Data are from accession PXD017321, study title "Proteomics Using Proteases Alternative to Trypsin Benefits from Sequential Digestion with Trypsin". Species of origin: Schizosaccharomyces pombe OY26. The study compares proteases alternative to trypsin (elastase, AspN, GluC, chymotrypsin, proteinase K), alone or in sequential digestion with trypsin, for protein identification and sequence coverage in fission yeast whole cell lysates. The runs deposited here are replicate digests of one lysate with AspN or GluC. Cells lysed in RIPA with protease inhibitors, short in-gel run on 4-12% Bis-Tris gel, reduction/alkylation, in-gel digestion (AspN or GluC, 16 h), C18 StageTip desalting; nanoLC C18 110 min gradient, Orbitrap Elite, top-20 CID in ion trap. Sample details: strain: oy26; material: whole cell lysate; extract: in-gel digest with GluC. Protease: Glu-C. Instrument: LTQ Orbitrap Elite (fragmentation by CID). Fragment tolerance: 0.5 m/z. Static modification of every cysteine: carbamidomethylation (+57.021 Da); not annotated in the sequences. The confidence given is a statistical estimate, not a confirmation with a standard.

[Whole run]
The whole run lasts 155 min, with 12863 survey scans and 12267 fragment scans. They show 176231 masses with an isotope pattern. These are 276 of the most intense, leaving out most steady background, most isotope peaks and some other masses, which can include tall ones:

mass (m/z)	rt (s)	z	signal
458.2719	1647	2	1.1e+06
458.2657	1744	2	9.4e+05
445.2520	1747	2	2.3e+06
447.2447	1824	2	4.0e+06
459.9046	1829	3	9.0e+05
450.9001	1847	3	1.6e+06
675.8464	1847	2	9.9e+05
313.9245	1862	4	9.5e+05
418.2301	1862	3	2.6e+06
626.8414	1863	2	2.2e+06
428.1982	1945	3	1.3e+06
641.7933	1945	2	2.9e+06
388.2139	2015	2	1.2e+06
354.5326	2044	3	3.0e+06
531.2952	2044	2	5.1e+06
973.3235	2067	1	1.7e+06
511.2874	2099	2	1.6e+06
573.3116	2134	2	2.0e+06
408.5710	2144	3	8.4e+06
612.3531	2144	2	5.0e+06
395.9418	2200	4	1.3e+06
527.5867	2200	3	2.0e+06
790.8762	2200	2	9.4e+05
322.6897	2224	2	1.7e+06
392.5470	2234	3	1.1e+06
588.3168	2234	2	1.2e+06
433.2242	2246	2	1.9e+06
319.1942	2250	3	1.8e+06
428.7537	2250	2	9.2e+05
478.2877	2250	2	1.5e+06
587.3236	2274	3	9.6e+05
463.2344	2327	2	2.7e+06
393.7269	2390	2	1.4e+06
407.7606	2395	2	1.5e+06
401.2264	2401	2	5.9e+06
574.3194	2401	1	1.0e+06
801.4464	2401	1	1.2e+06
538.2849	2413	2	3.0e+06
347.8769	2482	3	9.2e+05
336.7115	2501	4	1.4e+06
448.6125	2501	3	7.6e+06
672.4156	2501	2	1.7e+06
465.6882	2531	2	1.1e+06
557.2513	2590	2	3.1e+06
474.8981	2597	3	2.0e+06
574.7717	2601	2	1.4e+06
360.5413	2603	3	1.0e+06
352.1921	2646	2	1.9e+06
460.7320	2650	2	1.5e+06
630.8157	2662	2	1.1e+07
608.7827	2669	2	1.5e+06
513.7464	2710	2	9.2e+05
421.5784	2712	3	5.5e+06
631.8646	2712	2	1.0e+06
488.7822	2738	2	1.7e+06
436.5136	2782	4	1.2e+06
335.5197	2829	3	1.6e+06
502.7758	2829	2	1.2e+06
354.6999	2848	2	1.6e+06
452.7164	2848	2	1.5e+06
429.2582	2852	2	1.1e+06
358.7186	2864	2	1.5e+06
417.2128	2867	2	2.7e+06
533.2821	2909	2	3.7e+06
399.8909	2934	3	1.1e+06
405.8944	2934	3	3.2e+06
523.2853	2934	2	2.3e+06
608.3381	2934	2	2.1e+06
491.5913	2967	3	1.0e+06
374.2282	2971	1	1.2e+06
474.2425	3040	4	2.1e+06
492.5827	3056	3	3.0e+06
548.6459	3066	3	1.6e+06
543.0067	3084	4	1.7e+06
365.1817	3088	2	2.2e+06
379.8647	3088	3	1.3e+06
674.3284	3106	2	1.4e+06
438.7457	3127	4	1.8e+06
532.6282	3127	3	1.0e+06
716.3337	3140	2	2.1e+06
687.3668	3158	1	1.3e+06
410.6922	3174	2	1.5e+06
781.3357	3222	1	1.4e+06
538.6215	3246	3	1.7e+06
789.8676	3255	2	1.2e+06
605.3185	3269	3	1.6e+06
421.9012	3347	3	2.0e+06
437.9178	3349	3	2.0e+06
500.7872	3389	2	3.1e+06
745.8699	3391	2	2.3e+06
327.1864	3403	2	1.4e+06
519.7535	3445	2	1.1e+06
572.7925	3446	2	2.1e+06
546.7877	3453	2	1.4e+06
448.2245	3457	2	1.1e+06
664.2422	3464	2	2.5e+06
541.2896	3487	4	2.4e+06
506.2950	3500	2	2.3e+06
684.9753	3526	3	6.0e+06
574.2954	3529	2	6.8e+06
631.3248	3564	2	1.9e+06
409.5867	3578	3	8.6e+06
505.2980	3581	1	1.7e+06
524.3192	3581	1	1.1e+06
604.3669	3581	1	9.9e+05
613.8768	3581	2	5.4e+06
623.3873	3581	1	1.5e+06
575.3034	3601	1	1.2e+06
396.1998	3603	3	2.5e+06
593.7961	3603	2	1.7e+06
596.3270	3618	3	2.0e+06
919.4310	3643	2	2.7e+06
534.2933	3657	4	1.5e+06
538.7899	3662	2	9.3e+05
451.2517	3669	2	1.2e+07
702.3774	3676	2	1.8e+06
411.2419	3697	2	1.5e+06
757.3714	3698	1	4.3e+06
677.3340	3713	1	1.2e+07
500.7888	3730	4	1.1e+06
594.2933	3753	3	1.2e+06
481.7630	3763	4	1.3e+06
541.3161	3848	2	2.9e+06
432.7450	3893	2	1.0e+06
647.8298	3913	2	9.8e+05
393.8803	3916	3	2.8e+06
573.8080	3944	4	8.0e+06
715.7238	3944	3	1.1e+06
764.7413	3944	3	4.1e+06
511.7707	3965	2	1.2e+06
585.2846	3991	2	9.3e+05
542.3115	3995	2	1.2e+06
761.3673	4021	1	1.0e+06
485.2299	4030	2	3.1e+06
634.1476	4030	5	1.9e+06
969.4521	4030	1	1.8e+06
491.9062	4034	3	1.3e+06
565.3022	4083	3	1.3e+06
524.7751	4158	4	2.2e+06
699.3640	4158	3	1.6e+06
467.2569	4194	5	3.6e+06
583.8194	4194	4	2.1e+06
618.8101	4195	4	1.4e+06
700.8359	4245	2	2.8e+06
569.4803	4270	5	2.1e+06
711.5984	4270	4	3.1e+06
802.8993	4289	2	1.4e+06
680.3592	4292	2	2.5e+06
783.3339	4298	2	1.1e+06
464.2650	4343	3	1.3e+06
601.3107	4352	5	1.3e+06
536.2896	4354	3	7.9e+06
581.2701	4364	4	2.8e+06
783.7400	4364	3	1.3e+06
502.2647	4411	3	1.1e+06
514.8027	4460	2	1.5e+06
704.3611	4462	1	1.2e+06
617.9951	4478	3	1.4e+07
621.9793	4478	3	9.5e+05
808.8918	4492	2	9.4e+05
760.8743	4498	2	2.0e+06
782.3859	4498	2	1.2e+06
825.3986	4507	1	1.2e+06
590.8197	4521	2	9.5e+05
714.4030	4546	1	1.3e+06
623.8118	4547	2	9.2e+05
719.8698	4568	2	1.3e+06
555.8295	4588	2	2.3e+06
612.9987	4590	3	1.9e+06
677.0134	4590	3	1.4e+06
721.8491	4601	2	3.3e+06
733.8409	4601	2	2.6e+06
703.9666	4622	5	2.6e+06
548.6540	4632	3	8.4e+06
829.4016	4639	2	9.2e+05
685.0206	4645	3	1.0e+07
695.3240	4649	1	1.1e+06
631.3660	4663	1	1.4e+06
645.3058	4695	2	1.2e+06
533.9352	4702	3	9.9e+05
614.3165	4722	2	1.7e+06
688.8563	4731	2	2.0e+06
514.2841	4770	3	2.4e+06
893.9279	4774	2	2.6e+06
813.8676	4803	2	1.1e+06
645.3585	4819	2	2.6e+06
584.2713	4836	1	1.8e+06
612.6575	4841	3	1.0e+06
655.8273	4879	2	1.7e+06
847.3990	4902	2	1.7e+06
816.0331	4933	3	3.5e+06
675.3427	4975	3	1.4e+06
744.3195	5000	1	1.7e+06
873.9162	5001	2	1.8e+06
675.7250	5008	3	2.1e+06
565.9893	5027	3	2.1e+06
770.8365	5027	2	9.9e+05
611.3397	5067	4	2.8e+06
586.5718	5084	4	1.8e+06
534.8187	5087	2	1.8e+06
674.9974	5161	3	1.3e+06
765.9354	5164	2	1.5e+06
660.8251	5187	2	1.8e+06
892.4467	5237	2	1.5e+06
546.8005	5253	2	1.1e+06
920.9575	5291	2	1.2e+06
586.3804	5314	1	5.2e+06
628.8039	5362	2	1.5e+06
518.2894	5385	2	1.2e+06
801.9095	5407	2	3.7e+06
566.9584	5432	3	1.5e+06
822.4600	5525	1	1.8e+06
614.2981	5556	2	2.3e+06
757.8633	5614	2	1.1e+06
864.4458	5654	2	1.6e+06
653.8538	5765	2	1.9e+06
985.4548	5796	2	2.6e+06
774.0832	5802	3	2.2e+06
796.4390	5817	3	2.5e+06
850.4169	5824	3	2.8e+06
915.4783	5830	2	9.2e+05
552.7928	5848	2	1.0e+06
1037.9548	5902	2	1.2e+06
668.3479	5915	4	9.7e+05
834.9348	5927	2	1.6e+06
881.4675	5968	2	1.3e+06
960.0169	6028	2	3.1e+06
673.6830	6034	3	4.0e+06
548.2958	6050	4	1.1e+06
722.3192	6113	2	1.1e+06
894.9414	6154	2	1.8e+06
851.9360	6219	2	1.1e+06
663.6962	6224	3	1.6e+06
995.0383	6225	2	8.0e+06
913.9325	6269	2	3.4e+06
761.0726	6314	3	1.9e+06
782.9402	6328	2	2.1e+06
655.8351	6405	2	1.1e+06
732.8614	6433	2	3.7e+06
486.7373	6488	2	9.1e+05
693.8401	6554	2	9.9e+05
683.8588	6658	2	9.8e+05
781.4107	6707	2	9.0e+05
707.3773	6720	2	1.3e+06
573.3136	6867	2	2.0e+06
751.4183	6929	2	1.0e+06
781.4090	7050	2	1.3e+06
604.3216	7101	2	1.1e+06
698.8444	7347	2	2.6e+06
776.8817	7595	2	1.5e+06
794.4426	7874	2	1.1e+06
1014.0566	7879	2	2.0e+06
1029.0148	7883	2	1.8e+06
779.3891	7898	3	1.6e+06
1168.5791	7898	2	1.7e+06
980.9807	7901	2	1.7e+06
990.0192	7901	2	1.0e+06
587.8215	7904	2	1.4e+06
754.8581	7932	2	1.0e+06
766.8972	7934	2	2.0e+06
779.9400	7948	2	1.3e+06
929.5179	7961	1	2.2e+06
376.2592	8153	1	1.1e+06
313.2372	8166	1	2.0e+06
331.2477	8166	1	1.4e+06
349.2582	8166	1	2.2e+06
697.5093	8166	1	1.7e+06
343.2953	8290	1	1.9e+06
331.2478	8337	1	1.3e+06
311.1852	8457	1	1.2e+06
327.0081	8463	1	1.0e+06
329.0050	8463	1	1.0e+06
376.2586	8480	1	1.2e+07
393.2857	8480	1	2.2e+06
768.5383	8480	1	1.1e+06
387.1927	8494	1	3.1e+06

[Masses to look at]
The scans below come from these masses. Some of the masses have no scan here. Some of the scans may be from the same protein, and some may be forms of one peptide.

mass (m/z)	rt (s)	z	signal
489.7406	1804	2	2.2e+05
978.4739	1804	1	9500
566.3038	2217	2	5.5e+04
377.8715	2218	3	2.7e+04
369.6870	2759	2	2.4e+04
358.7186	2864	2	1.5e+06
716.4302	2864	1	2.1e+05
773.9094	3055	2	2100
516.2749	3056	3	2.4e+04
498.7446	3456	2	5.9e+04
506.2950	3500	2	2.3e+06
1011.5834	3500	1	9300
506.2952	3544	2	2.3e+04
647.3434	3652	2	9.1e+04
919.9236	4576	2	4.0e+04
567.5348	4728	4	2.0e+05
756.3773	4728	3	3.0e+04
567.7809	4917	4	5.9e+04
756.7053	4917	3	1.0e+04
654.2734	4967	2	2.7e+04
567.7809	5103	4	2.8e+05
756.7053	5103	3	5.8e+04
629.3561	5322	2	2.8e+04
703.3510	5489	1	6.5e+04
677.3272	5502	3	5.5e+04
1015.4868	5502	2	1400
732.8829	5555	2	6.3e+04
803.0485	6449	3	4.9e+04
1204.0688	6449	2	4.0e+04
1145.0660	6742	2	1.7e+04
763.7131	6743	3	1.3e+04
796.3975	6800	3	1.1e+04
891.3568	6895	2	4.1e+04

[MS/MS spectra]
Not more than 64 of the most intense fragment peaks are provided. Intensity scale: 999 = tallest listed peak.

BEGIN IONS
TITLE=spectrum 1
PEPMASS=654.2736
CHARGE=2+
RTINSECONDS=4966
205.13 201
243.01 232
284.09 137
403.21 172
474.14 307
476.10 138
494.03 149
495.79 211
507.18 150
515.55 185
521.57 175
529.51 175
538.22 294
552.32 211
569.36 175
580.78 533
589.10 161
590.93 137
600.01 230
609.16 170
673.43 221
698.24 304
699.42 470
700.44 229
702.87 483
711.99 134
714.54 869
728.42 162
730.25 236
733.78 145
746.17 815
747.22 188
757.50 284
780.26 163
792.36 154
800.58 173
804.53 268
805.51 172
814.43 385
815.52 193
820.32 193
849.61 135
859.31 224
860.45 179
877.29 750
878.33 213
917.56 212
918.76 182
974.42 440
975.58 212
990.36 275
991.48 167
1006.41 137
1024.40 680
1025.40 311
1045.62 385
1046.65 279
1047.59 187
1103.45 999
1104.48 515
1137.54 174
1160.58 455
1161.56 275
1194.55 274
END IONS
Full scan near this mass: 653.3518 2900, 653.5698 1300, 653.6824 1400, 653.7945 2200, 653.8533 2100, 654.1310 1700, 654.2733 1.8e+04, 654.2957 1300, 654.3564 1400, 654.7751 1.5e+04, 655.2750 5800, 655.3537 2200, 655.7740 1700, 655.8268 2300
Peak identities:
y2: 205.13
b3: 284.09
a4: 403.21
y9^2+: 569.36
b10^2+: 580.78
y5: 609.16
b6: 699.42
b6 isotope: 700.44
y6: 746.17
y6 isotope: 747.22
b7: 814.43
b7 isotope: 815.52
y7-18: 859.31
y7: 877.29
y7 isotope: 878.33
b8: 974.42
b8 isotope: 975.58
y8-18: 1006.41
y8: 1024.40
y8 isotope: 1025.40
b9: 1103.45
b9 isotope: 1104.48
y9: 1137.54
b10: 1160.58
b10 isotope: 1161.56
y10: 1194.55
Peptide: LGLFMHDCEGE - almost certain, 99%
Protein: H/ACA ribonucleoprotein complex subunit gar1 (gar1, Q06975)

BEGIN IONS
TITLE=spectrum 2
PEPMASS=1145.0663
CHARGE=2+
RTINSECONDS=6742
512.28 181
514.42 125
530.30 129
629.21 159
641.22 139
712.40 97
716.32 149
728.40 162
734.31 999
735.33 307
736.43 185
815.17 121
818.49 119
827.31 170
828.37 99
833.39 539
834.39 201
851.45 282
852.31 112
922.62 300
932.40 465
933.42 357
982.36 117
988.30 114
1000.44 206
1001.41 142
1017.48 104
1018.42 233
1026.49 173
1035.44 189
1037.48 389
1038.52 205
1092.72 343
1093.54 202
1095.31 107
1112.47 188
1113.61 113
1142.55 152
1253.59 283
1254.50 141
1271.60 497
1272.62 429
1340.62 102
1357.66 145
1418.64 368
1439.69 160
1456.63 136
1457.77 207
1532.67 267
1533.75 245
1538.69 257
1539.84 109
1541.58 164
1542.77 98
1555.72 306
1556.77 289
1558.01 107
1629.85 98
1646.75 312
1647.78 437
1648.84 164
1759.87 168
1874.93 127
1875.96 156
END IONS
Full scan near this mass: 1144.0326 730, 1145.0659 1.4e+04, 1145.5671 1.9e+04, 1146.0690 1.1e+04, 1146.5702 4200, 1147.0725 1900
Peak identities:
b5-18: 512.28
b5: 530.30
y7-18: 716.32
y7: 734.31
y7 isotope: 735.33
y8: 833.39
y8 isotope: 834.39
y9: 932.40
b9-18: 1000.44
b9: 1018.42
b20^2+ or y20-18^2+: 1092.72
y11: 1142.55
y12-18: 1253.59
y12-18 isotope: 1254.50
y12: 1271.60
y12 isotope: 1272.62
b12-17: 1340.62
b12: 1357.66
y13: 1418.64
b13-17: 1439.69
b13: 1456.63
y14: 1532.67
y14 isotope: 1533.75
b14-17: 1538.69
b14-17 isotope: 1539.84
b14: 1555.72
b14 isotope: 1556.77
y15: 1646.75
y16: 1759.87
y17: 1874.93
y17 isotope: 1875.96
Peptide: SLDVDINNFEPIVVKQADADS - almost certain, 99%
Protein: Protein kinase gsk31 (gsk31, Q9URT9)

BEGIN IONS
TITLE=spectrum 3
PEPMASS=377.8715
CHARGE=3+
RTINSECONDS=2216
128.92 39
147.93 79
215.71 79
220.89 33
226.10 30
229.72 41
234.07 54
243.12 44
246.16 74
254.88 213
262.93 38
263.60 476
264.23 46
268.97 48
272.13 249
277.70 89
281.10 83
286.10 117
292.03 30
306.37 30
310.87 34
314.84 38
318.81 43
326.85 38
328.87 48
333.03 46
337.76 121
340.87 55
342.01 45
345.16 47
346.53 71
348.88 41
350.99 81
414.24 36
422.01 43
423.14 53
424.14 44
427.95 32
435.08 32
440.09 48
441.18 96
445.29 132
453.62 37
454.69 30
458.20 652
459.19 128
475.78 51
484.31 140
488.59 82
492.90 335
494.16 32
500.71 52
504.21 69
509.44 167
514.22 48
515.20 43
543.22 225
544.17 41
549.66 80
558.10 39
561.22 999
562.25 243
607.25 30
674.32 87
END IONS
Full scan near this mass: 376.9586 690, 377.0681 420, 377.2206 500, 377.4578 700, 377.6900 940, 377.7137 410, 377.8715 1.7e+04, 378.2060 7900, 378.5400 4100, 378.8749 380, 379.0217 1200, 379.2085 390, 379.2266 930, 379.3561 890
Peak identities:
y1: 147.93
b2: 243.12
y5-18^2+: 272.13
y5^2+: 281.10
b5^2+: 286.10
y6^2+: 337.76
b4-17: 441.18
y8^2+: 445.29
b4: 458.20
b4 isotope: 459.19
b9^2+: 492.90
y4: 504.21
y9^2+: 509.44
y5: 561.22
y5 isotope: 562.25
y6: 674.32
Peptide: NKSQIGKIDE - almost certain, 99%
Protein: H/ACA ribonucleoprotein complex subunit gar1 (gar1, Q06975)

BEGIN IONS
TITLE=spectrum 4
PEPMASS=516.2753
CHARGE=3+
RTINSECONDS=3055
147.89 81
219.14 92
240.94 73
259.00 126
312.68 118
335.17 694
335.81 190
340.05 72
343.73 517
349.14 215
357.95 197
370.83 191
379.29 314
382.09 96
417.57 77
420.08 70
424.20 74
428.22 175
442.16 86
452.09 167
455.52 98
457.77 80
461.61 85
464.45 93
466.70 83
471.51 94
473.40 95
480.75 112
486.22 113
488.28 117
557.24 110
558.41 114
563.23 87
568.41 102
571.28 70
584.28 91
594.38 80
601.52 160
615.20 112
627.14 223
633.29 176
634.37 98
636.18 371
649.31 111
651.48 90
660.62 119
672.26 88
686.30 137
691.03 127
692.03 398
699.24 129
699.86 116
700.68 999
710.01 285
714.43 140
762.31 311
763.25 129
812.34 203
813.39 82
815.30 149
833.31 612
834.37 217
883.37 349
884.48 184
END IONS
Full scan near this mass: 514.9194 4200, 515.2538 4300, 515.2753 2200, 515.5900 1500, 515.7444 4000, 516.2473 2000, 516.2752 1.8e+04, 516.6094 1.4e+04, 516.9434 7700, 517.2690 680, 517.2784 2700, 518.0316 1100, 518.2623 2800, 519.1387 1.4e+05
Peak identities:
b6^2+: 357.95
b11^3+: 424.20
b8^2+: 457.77
b10^2+: 571.28
b5-17: 584.28
y5: 633.29
b11^2+: 636.18
b12^2+: 700.68
y12^2+: 710.01
b6: 714.43
y6: 762.31
y6 isotope: 763.25
y7: 833.31
y7 isotope: 834.37
Peptide: KAKSWIAEKVEEE - almost certain, 99%
Protein: Uncharacterized protein C354.04 (SPBC354.04, O43018)

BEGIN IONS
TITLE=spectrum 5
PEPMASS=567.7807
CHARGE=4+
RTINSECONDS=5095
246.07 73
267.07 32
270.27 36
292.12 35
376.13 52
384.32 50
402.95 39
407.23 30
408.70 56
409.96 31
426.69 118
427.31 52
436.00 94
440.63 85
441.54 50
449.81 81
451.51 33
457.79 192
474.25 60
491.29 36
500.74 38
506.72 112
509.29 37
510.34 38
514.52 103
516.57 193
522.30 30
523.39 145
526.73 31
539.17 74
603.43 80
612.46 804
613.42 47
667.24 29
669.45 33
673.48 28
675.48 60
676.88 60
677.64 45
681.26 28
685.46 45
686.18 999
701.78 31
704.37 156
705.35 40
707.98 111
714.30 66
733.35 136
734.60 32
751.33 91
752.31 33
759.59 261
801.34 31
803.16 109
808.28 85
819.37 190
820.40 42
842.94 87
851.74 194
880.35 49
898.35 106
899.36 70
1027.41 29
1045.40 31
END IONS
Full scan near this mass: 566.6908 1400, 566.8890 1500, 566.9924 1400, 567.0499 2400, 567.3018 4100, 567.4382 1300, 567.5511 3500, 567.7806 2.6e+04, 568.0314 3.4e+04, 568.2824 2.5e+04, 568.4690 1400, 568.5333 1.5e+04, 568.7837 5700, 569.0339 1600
Peak identities:
b8^2+: 376.13
b9^2+: 449.81
y11^3+: 457.79
y8^2+: 474.25
y12^3+: 506.72
b10^2+: 523.39
y10-18^2+: 603.43
y10^2+: 612.46
y11^2+: 686.18
y6: 704.37
y6 isotope: 705.35
b19^3+ or y18-18^3+: 707.98
b8-18 or y19^3+: 733.35
b8: 751.33
b8 isotope: 752.31
y12^2+: 759.59
y7-18: 801.34
y13^2+: 803.16
y7: 819.37
y7 isotope: 820.40
y14^2+: 851.74
b9-18: 880.35
b9: 898.35
b9 isotope: 899.36
b10-18: 1027.41
b10: 1045.40
Peptide: AGVHAMPSFFLYKN[+0.9840]GEKIEE - highly likely, 95%
Protein: Thioredoxin-1 (trx1, O14463)

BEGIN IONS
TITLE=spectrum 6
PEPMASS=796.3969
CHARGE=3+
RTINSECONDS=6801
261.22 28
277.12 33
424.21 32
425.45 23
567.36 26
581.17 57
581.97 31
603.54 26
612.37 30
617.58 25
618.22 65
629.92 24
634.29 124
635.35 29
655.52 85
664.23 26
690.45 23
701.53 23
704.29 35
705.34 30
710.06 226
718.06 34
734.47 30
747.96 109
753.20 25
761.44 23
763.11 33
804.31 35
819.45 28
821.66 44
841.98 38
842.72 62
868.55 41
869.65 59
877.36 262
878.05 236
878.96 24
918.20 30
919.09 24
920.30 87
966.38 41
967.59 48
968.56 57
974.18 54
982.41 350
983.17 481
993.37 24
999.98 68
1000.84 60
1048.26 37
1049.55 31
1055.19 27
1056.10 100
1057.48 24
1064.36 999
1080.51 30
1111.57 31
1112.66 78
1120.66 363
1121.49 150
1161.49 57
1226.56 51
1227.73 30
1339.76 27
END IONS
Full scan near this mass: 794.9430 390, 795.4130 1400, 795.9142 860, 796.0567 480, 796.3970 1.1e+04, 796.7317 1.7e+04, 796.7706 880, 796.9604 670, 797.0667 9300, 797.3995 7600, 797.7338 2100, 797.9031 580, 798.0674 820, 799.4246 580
Peak identities:
y2: 261.22
y3: 424.21
b11^2+: 629.92
y5: 634.29
y5 isotope: 635.35
y12^2+: 734.47
b7-17: 804.31
y7: 819.45
b14^2+: 841.98
b15^2+: 877.36
b8: 920.30
y8: 966.38
b17^2+: 982.41
b18^2+: 1064.36
b19^2+: 1120.66
b10: 1161.49
y10: 1226.56
y10 isotope: 1227.73
y11: 1339.76
Peptide: MVCQSTNVKIPYFNAPIYLE - almost certain, 99%
Protein: H/ACA ribonucleoprotein complex subunit gar1 (gar1, Q06975)

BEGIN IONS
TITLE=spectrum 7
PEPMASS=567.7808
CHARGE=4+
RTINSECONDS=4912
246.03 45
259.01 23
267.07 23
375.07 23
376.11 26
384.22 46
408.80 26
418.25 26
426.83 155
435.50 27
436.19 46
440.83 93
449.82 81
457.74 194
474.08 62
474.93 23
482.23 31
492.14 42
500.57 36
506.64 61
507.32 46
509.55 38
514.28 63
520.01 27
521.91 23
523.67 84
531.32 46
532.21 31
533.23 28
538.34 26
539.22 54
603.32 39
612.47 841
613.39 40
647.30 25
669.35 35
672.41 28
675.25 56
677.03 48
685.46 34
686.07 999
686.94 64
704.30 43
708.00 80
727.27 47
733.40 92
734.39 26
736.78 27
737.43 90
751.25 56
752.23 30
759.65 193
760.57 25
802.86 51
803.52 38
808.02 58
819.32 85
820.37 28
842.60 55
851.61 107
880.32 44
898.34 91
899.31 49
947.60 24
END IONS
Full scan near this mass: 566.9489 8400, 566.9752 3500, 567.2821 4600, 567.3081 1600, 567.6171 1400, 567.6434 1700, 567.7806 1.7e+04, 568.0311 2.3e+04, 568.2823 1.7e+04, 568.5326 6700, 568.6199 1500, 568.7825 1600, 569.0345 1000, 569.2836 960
Same precursor as scan 5, but 3 min earlier. Shared peaks include scan 5's b10^2+, y6, y7, y10^2+, y11^2+, y11^3+, y12^2+ and y14^2+.
Peak identities:
b5: 436.19
b9-18^2+: 440.83
b9^2+: 449.82
y11^3+: 457.74
b10^2+: 523.67
y10^2+: 612.47
y5: 647.30
y11^2+: 686.07
y6: 704.30
b19^3+ or y18-18^3+: 708.00
b8-18 or y19^3+: 733.40
b8: 751.25
b8 isotope: 752.23
y12^2+: 759.65
y7: 819.32
y7 isotope: 820.37
y14^2+: 851.61
b9: 898.34
b9 isotope: 899.31
Peptide: AGVHAMPSFFLYKN[+0.9840]GEKIEE - almost certain, 98%
Protein: Thioredoxin-1 (trx1, O14463)

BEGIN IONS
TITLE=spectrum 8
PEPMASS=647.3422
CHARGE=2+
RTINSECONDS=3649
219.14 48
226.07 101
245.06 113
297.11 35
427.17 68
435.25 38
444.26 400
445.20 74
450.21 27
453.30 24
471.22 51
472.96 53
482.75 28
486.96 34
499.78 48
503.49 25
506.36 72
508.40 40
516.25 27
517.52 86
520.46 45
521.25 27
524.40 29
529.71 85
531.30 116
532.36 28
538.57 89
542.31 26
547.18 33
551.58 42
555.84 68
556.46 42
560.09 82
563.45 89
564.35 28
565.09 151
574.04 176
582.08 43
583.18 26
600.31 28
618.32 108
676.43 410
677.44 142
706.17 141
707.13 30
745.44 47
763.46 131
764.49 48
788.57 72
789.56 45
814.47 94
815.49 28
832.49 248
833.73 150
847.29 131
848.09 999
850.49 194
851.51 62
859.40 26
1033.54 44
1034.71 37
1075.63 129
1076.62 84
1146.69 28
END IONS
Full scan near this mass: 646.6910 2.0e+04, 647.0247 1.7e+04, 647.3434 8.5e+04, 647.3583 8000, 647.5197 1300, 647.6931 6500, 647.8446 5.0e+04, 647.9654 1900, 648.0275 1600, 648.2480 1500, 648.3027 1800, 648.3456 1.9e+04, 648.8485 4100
Peak identities:
y2: 219.14
y4-17: 427.17
b4: 435.25
y4: 444.26
y4 isotope: 445.20
b5: 506.36
y5: 531.30
y5 isotope: 532.36
b11^2+: 538.57
b6: 563.45
b6 isotope: 564.35
b12^2+: 574.04
y6-18: 600.31
y6: 618.32
b7: 676.43
b7 isotope: 677.44
b8-18: 745.44
b8: 763.46
b8 isotope: 764.49
b9-18: 832.49
b9: 850.49
b9 isotope: 851.51
y9: 859.40
b11: 1075.63
b11 isotope: 1076.62
b12: 1146.69
Peptide: ILHAAGISSPQAE - almost certain, 99%
Protein: Twinfilin (twf1, O94399)

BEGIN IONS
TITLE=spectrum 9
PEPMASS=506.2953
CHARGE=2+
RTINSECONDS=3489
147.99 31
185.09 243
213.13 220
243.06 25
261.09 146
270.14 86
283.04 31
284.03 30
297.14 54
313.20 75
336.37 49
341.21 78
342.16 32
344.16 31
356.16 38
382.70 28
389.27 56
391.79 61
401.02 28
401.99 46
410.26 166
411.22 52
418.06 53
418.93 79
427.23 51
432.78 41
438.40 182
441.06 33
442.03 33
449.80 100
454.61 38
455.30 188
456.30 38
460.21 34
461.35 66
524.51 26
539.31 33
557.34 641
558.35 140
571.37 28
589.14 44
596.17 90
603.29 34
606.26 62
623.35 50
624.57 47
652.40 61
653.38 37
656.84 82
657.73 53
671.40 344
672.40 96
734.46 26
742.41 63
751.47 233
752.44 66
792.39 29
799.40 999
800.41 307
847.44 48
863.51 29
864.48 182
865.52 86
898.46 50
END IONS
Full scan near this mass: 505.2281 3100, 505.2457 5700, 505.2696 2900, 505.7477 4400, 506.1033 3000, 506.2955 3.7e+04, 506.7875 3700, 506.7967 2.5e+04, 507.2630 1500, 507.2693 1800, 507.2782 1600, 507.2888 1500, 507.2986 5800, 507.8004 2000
Peak identities:
y1: 147.99
a2: 185.09
b2: 213.13
y2: 261.09
b3: 270.14
a4: 313.20
b4: 341.21
y3: 389.27
a5: 427.23
y9^2+: 449.80
b5: 455.30
b5 isotope: 456.30
y4: 460.21
y5-18: 539.31
y5: 557.34
y5 isotope: 558.35
b7-17: 606.26
b7: 623.35
y6: 671.40
y6 isotope: 672.40
b8-17: 734.46
y7: 742.41
b8: 751.47
b8 isotope: 752.44
y8: 799.40
y8 isotope: 800.41
b9-17: 847.44
b9: 864.48
b9 isotope: 865.52
y9: 898.46
Peptide: IVGANPAKLE - almost certain, 99%
Protein: Thioredoxin-1 (trx1, O14463)

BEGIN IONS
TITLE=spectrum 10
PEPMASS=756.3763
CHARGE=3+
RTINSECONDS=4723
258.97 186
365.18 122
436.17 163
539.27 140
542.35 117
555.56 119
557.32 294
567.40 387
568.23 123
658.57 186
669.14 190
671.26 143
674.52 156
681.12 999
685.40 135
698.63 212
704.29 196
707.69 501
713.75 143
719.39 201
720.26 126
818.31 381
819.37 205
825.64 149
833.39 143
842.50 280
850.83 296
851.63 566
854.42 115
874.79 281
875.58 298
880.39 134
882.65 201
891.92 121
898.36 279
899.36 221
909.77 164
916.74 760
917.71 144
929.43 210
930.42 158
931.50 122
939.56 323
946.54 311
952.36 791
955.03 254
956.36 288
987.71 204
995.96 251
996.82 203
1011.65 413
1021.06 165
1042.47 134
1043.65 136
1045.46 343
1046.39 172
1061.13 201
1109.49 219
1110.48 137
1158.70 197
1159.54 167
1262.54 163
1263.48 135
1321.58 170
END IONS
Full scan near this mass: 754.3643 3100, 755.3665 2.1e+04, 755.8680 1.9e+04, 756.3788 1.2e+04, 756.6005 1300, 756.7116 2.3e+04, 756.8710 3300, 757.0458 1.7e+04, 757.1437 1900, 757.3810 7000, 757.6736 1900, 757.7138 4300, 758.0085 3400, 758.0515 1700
Compared with scan 5, the neutral mass is about 0.99 Da lighter. The peaks in common include scan 5's b9, b10 and y6.
Peak identities:
b4: 365.18
b5: 436.17
a6: 539.27
b6 or y14^3+: 567.40
y17^3+: 681.12
y11^2+: 685.40
y6: 704.29
b19^3+ or y18-18^3+: 707.69
y7: 818.31
y7 isotope: 819.37
y14^2+: 850.83
b16^2+: 875.58
b9-18: 880.39
b9: 898.36
y15^2+: 916.74
y8-17: 929.43
y8-17 isotope: 930.42
b17^2+: 939.56
y8: 946.54
y16^2+: 952.36
b18^2+: 995.96
y17-18^2+: 1011.65
b10: 1045.46
b10 isotope: 1046.39
y9: 1109.49
y9 isotope: 1110.48
b12: 1321.58
Peptide: AGVHAMPSFFLYKNGEKIEE - almost certain, 99%
Protein: Thioredoxin-1 (trx1, O14463)

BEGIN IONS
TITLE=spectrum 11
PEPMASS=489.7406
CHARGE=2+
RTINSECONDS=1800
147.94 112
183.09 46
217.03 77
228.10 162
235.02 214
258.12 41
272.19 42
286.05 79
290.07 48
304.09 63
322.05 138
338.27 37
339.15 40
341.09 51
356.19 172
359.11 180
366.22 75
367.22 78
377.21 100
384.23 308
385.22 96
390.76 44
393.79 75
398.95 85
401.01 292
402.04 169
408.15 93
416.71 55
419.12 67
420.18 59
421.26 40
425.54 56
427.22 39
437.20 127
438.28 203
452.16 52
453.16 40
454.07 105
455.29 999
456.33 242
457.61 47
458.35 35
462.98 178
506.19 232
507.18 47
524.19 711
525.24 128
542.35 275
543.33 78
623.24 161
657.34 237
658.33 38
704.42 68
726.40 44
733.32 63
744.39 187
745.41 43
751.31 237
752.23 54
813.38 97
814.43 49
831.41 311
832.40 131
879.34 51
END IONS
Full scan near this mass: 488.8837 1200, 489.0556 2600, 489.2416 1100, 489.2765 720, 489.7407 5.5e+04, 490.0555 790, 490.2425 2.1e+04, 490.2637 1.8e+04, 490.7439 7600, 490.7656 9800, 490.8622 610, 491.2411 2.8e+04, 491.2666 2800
Peak identities:
y1: 147.94
y2-18: 217.03
b2: 228.10
y2: 235.02
y3-18: 304.09
y3: 322.05
b3-18: 338.27
b3-17: 339.15
b3: 356.19
y4-18: 419.12
y4: 437.20
b4-17: 438.28
b4: 455.29
b4 isotope: 456.33
y5-18: 506.19
y5-18 isotope: 507.18
y5: 524.19
b5: 542.35
b5 isotope: 543.33
y6: 623.24
b6: 657.34
b6 isotope: 658.33
b7-18: 726.40
y7-18: 733.32
b7: 744.39
b7 isotope: 745.41
y7: 751.31
y7 isotope: 752.23
b8-18: 813.38
b8: 831.41
b8 isotope: 832.40
y8: 879.34
Peptide: VKQVSDSSE - almost certain, 99%
Protein: Thioredoxin-1 (trx1, O14463)

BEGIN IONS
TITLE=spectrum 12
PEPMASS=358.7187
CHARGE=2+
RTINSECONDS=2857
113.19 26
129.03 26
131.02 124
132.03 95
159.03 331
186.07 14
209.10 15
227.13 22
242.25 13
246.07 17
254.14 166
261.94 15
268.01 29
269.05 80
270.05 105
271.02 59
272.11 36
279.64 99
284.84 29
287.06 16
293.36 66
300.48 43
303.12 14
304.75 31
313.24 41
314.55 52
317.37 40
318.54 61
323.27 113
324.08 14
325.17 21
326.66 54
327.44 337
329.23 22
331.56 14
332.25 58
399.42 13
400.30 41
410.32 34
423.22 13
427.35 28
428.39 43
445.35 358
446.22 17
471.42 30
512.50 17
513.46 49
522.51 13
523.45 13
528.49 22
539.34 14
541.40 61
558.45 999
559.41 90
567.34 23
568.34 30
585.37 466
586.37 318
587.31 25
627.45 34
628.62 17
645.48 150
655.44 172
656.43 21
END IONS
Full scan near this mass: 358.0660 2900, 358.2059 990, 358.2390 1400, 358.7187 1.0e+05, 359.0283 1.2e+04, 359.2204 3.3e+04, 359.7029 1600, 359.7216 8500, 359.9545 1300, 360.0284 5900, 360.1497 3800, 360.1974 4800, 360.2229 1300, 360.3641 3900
Peak identities:
a2: 131.02
b2: 159.03
b3-18: 254.14
y5^2+: 279.64
y3: 317.37
y6^2+: 323.27
b4: 400.30
y4-18: 427.35
y4-17: 428.39
y4: 445.35
y4 isotope: 446.22
b5: 471.42
y5-17: 541.40
y5: 558.45
y5 isotope: 559.41
b6-18: 567.34
b6-17: 568.34
b6: 585.37
y6-18: 627.45
y6-18 isotope: 628.62
y6: 645.48
Peptide: ASIKANL - almost certain, 99%
Protein: Thioredoxin-1 (trx1, O14463)

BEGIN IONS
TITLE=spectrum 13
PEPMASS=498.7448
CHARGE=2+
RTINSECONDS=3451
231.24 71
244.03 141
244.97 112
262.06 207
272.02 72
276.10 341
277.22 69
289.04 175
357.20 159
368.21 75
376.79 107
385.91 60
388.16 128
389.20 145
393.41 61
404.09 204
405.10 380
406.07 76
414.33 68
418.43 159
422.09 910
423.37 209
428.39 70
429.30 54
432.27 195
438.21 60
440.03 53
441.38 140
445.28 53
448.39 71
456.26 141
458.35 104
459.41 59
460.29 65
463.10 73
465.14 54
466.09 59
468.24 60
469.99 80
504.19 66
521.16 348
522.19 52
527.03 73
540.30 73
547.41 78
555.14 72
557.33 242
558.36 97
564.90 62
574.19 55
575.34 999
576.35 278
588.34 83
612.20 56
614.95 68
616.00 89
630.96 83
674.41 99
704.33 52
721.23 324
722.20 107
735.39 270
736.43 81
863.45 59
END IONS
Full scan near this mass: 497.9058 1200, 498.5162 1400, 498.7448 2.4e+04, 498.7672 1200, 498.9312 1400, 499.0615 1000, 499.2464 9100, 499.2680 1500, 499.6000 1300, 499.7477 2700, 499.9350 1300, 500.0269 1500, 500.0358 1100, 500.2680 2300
Peak identities:
y2-18: 244.03
y2: 262.06
b2: 276.10
y3-18: 404.09
y3-17: 405.10
y3-17 isotope: 406.07
y3: 422.09
b7^2+: 432.27
y4-17: 504.19
y4: 521.16
y4 isotope: 522.19
b5-18: 557.33
b5-18 isotope: 558.36
b5: 575.34
b5 isotope: 576.35
y6-17: 704.33
y6: 721.23
y6 isotope: 722.20
b6: 735.39
b6 isotope: 736.43
b7: 863.45
Peptide: FKSIVCQD - almost certain, 99%
Protein: Thioredoxin-1 (trx1, O14463)

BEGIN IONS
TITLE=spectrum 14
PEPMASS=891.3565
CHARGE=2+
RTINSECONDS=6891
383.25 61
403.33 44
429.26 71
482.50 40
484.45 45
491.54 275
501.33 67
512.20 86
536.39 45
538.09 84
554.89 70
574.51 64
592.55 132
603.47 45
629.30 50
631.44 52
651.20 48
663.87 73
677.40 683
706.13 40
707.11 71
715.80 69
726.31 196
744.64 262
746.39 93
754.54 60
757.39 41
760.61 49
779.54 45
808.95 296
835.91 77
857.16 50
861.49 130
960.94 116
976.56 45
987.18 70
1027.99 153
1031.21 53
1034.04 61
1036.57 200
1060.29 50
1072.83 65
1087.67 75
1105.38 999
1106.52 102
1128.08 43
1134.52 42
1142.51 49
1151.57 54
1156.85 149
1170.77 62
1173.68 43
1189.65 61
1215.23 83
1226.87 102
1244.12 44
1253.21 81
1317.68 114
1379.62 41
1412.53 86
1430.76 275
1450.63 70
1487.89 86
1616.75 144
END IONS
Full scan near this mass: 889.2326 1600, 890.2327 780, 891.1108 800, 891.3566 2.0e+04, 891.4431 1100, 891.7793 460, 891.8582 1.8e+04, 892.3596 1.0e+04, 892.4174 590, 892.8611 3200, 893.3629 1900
Peak identities:
b4: 403.33
a6: 603.47
b6: 631.44
y6: 677.40
b7: 746.39
b8: 861.49
b9: 976.56
y9: 1036.57
b10-18: 1087.67
b10: 1105.38
b10 isotope: 1106.52
y10: 1151.57
b12: 1317.68
y12: 1379.62
b13-18: 1412.53
b13: 1430.76
y13: 1450.63
b14: 1487.89
b15: 1616.75
Peptide: MAEADLDDDEPDLGEF - almost certain, 99%
Protein: Probable 26S proteasome regulatory subunit rpn3 (rpn3, O42897)

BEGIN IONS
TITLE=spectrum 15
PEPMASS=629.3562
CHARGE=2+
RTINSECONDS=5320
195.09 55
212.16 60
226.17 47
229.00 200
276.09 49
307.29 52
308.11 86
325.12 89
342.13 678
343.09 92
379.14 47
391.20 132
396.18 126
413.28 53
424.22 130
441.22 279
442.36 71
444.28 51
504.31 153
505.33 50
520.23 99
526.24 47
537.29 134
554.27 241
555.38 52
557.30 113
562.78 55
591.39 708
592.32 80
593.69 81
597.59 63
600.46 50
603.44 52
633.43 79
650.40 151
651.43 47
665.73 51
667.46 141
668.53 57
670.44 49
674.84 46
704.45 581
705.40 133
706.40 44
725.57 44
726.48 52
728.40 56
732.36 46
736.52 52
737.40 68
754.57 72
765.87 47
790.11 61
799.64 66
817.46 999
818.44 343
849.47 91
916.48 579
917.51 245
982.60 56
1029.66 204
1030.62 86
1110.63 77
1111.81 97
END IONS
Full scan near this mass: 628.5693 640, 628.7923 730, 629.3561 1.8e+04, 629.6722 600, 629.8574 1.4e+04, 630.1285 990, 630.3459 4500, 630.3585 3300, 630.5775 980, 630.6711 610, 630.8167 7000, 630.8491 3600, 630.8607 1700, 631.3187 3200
Peak identities:
b2-17: 212.16
b2: 229.00
y2: 276.09
b3-17: 325.12
b3: 342.13
y3: 391.20
a4: 413.28
b4-17: 424.22
b4: 441.22
b4 isotope: 442.36
y4: 504.31
y4 isotope: 505.33
b5-17: 537.29
b5: 554.27
b5 isotope: 555.38
y5: 591.39
y5 isotope: 592.32
b6-17: 650.40
b6-17 isotope: 651.43
b6: 667.46
b6 isotope: 668.53
y6: 704.45
y6 isotope: 705.40
a7: 726.48
b7-18: 736.52
b7-17: 737.40
b7: 754.57
y7: 817.46
y7 isotope: 818.44
b8-18: 849.47
y8: 916.48
y8 isotope: 917.51
b9: 982.60
y9: 1029.66
y9 isotope: 1030.62
b10: 1110.63
Peptide: NNLVILSIDKE - almost certain, 99%
Protein: Twinfilin (twf1, O94399)

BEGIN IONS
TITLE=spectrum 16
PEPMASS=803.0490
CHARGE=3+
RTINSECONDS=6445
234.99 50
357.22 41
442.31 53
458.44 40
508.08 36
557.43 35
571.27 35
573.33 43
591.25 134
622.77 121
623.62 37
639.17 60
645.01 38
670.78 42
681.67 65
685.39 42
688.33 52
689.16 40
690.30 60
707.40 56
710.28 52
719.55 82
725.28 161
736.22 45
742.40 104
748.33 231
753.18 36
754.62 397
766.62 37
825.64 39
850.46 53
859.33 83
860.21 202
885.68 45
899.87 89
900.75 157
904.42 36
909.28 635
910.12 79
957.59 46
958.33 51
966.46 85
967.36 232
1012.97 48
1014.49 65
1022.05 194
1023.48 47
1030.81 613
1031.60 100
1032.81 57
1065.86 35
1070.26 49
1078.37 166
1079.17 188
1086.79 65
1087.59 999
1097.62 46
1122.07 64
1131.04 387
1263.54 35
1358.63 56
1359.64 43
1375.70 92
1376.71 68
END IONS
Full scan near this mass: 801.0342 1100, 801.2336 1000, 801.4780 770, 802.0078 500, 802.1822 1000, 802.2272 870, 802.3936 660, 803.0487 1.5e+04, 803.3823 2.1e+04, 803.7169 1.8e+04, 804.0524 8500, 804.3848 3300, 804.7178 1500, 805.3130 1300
Peak identities:
y5: 591.25
b11-18^2+: 622.77
y6: 690.30
b15^2+: 859.33
b16-18^2+: 899.87
y8: 904.42
b16^2+: 909.28
b17^2+ or y17^2+: 966.46
b18^2+: 1030.81
b19-18^2+: 1078.37
b20^2+: 1131.04
b12: 1375.70
b12 isotope: 1376.71
Peptide: QFSNTYSDATFIKVDVDQLSE - almost certain, 99%
Protein: Thioredoxin-1 (trx1, O14463)

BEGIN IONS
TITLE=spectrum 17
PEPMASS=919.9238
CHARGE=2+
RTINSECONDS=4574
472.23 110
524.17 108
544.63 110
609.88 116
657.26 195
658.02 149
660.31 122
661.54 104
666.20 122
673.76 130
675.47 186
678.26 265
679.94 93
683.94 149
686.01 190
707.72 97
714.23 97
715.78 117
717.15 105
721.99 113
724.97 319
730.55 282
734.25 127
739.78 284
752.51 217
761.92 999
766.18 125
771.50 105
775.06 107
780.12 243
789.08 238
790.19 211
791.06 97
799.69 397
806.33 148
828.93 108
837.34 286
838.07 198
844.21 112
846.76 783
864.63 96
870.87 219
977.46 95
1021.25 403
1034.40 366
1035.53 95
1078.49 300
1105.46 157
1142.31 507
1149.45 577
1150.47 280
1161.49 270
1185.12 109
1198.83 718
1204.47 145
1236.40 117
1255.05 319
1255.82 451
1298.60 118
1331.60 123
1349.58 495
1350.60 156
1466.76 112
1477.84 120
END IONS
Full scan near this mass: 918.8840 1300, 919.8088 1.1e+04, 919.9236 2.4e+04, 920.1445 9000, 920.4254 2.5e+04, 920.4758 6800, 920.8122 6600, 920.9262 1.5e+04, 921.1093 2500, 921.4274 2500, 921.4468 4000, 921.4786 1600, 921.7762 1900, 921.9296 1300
Peak identities:
b5-17: 524.17
b6-18: 660.31
b6: 678.26
y13-18^2+: 724.97
b7: 806.33
b9: 1034.40
b9 isotope: 1035.53
b10: 1149.45
b10 isotope: 1150.47
y10: 1161.49
b11: 1236.40
y11: 1298.60
b12-18: 1331.60
b12: 1349.58
b12 isotope: 1350.60
y13: 1466.76
Peptide: [+42.0106]-SENPAHKDLDSLQVDE - almost certain, 99%
Protein: Uncharacterized protein C354.04 (SPBC354.04, O43018)

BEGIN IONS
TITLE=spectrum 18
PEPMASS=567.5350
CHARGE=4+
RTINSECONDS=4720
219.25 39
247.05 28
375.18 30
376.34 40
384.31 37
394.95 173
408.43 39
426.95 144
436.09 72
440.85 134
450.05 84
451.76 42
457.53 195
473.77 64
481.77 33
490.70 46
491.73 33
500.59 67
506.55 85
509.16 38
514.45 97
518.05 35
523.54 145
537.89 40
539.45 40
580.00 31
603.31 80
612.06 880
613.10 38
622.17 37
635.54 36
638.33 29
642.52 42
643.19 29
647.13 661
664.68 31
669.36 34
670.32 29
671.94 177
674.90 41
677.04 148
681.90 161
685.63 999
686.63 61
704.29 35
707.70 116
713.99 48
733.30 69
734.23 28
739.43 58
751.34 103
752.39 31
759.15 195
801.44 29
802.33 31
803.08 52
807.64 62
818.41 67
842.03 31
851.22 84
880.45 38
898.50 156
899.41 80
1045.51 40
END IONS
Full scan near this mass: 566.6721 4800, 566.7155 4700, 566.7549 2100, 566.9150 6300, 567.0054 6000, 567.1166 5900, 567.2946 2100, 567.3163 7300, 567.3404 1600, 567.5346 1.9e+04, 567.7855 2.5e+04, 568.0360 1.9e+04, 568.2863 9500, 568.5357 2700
Same neutral mass as scan 10, at another charge and at about the same time. Recurring here: that scan's b5, b9, b10, y6, y7, y11^2+ and y14^2+.
Peak identities:
b5: 436.09
b9-18^2+: 440.85
b9^2+: 450.05
y11^3+: 457.53
y12^3+: 506.55
b10-18^2+: 514.45
b10^2+: 523.54
b11^2+: 580.00
y10-17^2+ or y10-18^2+: 603.31
y10^2+: 612.06
y5: 647.13
y11^2+: 685.63
y6: 704.29
b19^3+ or y18-18^3+: 707.70
b8-18: 733.30
b8-18 isotope: 734.23
b8: 751.34
b8 isotope: 752.39
y12^2+: 759.15
y7: 818.41
y14^2+: 851.22
b9-18: 880.45
b9: 898.50
b9 isotope: 899.41
b10: 1045.51
Peptide: AGVHAMPSFFLYKNGEKIEE - almost certain, 99%
Protein: Thioredoxin-1 (trx1, O14463)

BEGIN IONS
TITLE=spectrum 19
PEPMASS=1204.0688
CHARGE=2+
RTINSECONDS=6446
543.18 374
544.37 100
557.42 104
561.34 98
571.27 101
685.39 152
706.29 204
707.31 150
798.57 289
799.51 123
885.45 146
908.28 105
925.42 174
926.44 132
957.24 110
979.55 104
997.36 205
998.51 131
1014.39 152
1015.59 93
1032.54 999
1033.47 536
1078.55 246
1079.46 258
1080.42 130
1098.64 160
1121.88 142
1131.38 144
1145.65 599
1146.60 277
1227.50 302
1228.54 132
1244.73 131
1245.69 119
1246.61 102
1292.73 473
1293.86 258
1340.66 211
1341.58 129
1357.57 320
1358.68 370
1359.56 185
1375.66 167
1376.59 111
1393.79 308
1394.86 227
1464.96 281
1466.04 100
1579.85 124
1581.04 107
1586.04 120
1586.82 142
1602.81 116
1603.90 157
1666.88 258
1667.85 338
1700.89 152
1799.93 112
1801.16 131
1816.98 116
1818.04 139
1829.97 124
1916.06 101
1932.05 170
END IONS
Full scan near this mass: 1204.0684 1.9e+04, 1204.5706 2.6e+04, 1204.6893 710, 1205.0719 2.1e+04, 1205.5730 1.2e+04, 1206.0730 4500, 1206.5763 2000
Peak identities:
b5-17: 561.34
b8-18: 925.42
b9-17: 997.36
b9-17 isotope: 998.51
b9: 1014.39
y9: 1032.54
y9 isotope: 1033.47
y10: 1145.65
y10 isotope: 1146.60
y11: 1292.73
y11 isotope: 1293.86
b12-18: 1357.57
b12-17: 1358.68
b12-17 isotope: 1359.56
b12: 1375.66
b12 isotope: 1376.59
y12: 1393.79
y12 isotope: 1394.86
y14: 1579.85
y14 isotope: 1581.04
b14: 1602.81
y15: 1666.88
b15-17: 1700.89
b16-17: 1799.93
b16: 1816.98
b16 isotope: 1818.04
y16: 1829.97
b17: 1932.05
Peptide: QFSNTYSDATFIKVDVDQLSE - almost certain, 99%
Protein: Thioredoxin-1 (trx1, O14463)

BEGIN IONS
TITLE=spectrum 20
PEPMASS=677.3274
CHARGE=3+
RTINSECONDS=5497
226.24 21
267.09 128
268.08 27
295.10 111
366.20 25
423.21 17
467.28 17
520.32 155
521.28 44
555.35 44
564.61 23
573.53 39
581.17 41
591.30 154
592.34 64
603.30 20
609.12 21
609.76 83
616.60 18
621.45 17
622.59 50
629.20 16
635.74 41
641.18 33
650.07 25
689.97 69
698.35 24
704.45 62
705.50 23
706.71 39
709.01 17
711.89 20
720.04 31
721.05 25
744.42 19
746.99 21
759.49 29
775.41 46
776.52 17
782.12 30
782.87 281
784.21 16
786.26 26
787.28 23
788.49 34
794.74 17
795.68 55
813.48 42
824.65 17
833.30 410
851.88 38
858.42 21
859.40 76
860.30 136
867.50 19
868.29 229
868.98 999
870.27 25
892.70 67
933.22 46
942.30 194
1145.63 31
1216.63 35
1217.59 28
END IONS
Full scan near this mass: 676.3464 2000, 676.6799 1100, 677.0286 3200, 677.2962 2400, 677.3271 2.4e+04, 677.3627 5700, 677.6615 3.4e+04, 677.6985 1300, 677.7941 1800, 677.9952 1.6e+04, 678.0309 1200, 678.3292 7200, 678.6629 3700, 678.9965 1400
Peak identities:
a2: 267.09
y2 or b2: 295.10
b3: 366.20
y3: 423.21
b4: 467.28
y4: 520.32
y4 isotope: 521.28
y5: 591.30
y5 isotope: 592.34
y11^2+: 609.76
y6: 704.45
y6 isotope: 705.50
y7: 775.41
y7 isotope: 776.52
y13^2+: 782.87
y14^2+: 833.30
y15^2+ or b15^2+: 868.29
b7: 870.27
y16^2+ or b16^2+: 942.30
Peptide: FFATWCGPCKAIAPKFE - almost certain, 99%
Protein: Thioredoxin-1 (trx1, O14463)

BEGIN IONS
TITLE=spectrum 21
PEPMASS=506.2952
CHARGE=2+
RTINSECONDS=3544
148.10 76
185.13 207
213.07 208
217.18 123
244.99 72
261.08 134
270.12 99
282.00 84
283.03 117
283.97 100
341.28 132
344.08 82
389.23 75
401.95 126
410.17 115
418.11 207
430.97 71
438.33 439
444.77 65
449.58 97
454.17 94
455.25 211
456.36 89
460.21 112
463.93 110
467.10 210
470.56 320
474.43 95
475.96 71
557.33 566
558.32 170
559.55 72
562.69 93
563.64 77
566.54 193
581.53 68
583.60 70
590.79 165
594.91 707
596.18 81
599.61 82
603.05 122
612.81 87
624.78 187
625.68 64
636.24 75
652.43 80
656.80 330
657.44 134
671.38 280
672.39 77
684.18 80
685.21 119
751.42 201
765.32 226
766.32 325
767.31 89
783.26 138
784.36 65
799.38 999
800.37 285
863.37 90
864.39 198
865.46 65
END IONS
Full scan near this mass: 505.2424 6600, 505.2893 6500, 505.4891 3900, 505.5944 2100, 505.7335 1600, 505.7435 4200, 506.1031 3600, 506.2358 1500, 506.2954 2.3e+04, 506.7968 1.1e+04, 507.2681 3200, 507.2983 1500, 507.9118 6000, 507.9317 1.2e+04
Same precursor as scan 9. Shared peaks include scan 9's b9, y1, y2, y3, y4, y5, y6 and y8.
Peak identities:
y1: 148.10
a2: 185.13
b2: 213.07
y2: 261.08
b3: 270.12
b4: 341.28
y3: 389.23
b5: 455.25
b5 isotope: 456.36
y4: 460.21
y5: 557.33
y5 isotope: 558.32
y6: 671.38
y6 isotope: 672.39
b8: 751.42
y8: 799.38
y8 isotope: 800.37
b9: 864.39
b9 isotope: 865.46
Peptide: IVGANPAKLE - almost certain, 99%
Protein: Thioredoxin-1 (trx1, O14463)

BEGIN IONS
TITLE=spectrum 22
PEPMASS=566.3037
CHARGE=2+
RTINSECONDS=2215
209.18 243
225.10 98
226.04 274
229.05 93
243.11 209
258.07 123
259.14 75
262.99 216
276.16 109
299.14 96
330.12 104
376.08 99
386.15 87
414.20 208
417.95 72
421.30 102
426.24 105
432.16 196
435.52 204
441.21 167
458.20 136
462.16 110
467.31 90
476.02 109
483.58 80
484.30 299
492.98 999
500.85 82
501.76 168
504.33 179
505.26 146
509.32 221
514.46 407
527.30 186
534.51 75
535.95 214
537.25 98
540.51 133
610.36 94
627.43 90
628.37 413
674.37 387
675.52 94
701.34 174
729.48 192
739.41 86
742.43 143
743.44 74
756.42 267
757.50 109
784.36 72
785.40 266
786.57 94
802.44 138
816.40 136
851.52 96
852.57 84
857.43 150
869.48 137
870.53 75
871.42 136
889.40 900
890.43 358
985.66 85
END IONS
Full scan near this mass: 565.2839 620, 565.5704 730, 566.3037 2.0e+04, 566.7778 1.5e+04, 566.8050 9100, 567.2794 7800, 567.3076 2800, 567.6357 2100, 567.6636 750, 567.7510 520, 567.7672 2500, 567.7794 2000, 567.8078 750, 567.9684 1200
The same neutral mass as scan 3, at another charge and at about the same time. Shared peaks include that scan's b2, b4, b9^2+, y4, y6 and y9^2+.
Peak identities:
b2-18: 225.10
b2-17: 226.04
b2: 243.11
y2: 262.99
b3: 330.12
y3: 376.08
b4-17: 441.21
b4: 458.20
b9^2+: 492.98
y4: 504.33
y9^2+: 509.32
b6-18: 610.36
b6: 628.37
y6: 674.37
y6 isotope: 675.52
b7-17: 739.41
b7: 756.42
b7 isotope: 757.50
y7-18: 784.36
y7-17: 785.40
y7-17 isotope: 786.57
y7: 802.44
b8-18: 851.52
b8: 869.48
b8 isotope: 870.53
y8-18: 871.42
y8: 889.40
y8 isotope: 890.43
Peptide: NKSQIGKIDE - almost certain, 98%
Protein: H/ACA ribonucleoprotein complex subunit gar1 (gar1, Q06975)

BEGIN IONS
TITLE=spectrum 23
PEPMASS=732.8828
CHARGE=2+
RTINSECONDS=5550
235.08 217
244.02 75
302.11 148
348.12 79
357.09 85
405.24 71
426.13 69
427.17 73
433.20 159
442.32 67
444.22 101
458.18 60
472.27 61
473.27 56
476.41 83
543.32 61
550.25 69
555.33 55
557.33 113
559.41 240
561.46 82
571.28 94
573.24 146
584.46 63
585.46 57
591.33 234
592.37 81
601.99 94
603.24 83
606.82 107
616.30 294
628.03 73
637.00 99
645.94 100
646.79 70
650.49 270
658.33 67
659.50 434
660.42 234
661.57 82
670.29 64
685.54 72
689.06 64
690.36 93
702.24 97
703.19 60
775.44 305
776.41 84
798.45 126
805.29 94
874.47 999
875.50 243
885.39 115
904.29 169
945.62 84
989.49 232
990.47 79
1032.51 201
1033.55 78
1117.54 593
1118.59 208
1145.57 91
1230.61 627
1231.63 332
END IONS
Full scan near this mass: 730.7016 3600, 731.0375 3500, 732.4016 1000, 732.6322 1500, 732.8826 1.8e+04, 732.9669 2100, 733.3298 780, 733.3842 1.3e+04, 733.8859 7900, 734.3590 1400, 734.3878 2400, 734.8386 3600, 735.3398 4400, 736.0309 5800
Against scan 19, this peptide measures about 942.37 Da lighter. Shared peaks include scan 19's y9 and y10. Shifted by that mass: that scan's b12 to 433.20 (b4 here), b14 to 660.42 (b6 here), b16 to 874.47 (b8 here), b17 to 989.49 (b9 here).
Peak identities:
y2: 235.08
b3-18: 302.11
y3: 348.12
a4: 405.24
b4: 433.20
y4-18: 458.18
b5-18: 543.32
b10^2+: 559.41
y5-18 or y10^2+: 573.24
y5: 591.33
y5 isotope: 592.37
b12^2+: 659.50
b6: 660.42
b6 isotope: 661.57
y6: 690.36
b7: 775.44
b7 isotope: 776.41
y7: 805.29
b8: 874.47
b8 isotope: 875.50
y8: 904.29
b9: 989.49
b9 isotope: 990.47
y9: 1032.51
y9 isotope: 1033.55
b10: 1117.54
b10 isotope: 1118.59
y10: 1145.57
b11: 1230.61
b11 isotope: 1231.63
Peptide: ATFIKVDVDQLSE - almost certain, 99%
Protein: Thioredoxin-1 (trx1, O14463)

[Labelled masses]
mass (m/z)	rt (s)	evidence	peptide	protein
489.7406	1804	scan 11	VKQVSDSSE	trx1
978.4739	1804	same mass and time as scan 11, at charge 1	VKQVSDSSE	trx1
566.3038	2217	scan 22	NKSQIGKIDE	gar1
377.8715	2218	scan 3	NKSQIGKIDE	gar1
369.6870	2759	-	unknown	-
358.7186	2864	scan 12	ASIKANL	trx1
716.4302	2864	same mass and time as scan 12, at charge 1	ASIKANL	trx1
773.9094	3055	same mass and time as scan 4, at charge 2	KAKSWIAEKVEEE	SPBC354.04
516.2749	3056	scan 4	KAKSWIAEKVEEE	SPBC354.04
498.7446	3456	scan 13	FKSIVCQD	trx1
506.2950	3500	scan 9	IVGANPAKLE	trx1
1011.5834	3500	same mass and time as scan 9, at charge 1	IVGANPAKLE	trx1
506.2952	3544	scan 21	IVGANPAKLE	trx1
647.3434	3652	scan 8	ILHAAGISSPQAE	twf1
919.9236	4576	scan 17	[+42.0106]-SENPAHKDLDSLQVDE	SPBC354.04
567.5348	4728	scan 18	AGVHAMPSFFLYKNGEKIEE	trx1
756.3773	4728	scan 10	AGVHAMPSFFLYKNGEKIEE	trx1
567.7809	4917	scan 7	AGVHAMPSFFLYKN[+0.9840]GEKIEE	trx1
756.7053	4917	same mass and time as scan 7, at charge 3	AGVHAMPSFFLYKN[+0.9840]GEKIEE	trx1
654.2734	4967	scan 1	LGLFMHDCEGE	gar1
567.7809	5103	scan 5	AGVHAMPSFFLYKN[+0.9840]GEKIEE	trx1
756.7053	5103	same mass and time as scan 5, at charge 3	AGVHAMPSFFLYKN[+0.9840]GEKIEE	trx1
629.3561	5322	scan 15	NNLVILSIDKE	twf1
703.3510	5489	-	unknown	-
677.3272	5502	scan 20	FFATWCGPCKAIAPKFE	trx1
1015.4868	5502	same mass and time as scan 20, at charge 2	FFATWCGPCKAIAPKFE	trx1
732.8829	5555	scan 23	ATFIKVDVDQLSE	trx1
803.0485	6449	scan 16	QFSNTYSDATFIKVDVDQLSE	trx1
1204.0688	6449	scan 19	QFSNTYSDATFIKVDVDQLSE	trx1
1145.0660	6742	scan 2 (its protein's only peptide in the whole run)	SLDVDINNFEPIVVKQADADS	gsk31 (rests on one peptide)
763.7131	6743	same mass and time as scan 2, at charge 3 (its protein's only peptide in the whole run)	SLDVDINNFEPIVVKQADADS	gsk31 (rests on one peptide)
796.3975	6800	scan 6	MVCQSTNVKIPYFNAPIYLE	gar1
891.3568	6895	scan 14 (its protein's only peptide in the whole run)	MAEADLDDDEPDLGEF	rpn3 (rests on one peptide)

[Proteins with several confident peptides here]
- Scans 1, 3, 6 and 22: 3 peptides of H/ACA ribonucleoprotein complex subunit gar1 (gar1, Q06975). These scans cover residues 33-73 of its 194 residues.
- Scans 4 and 17: 2 peptides of Uncharacterized protein C354.04 (SPBC354.04, O43018). These scans cover residues 2-30 of its 163 residues.
- Scans 5, 7, 9, 10, 11, 12, 13, 16, 18, 19, 20, 21 and 23: 8 peptides of Thioredoxin-1 (trx1, O14463). These scans cover residues 2-18, 25-62 and 67-103 of its 103 residues.
- Scans 8 and 15: 2 peptides of Twinfilin (twf1, O94399). These scans cover residues 195-205 and 299-311 of its 328 residues.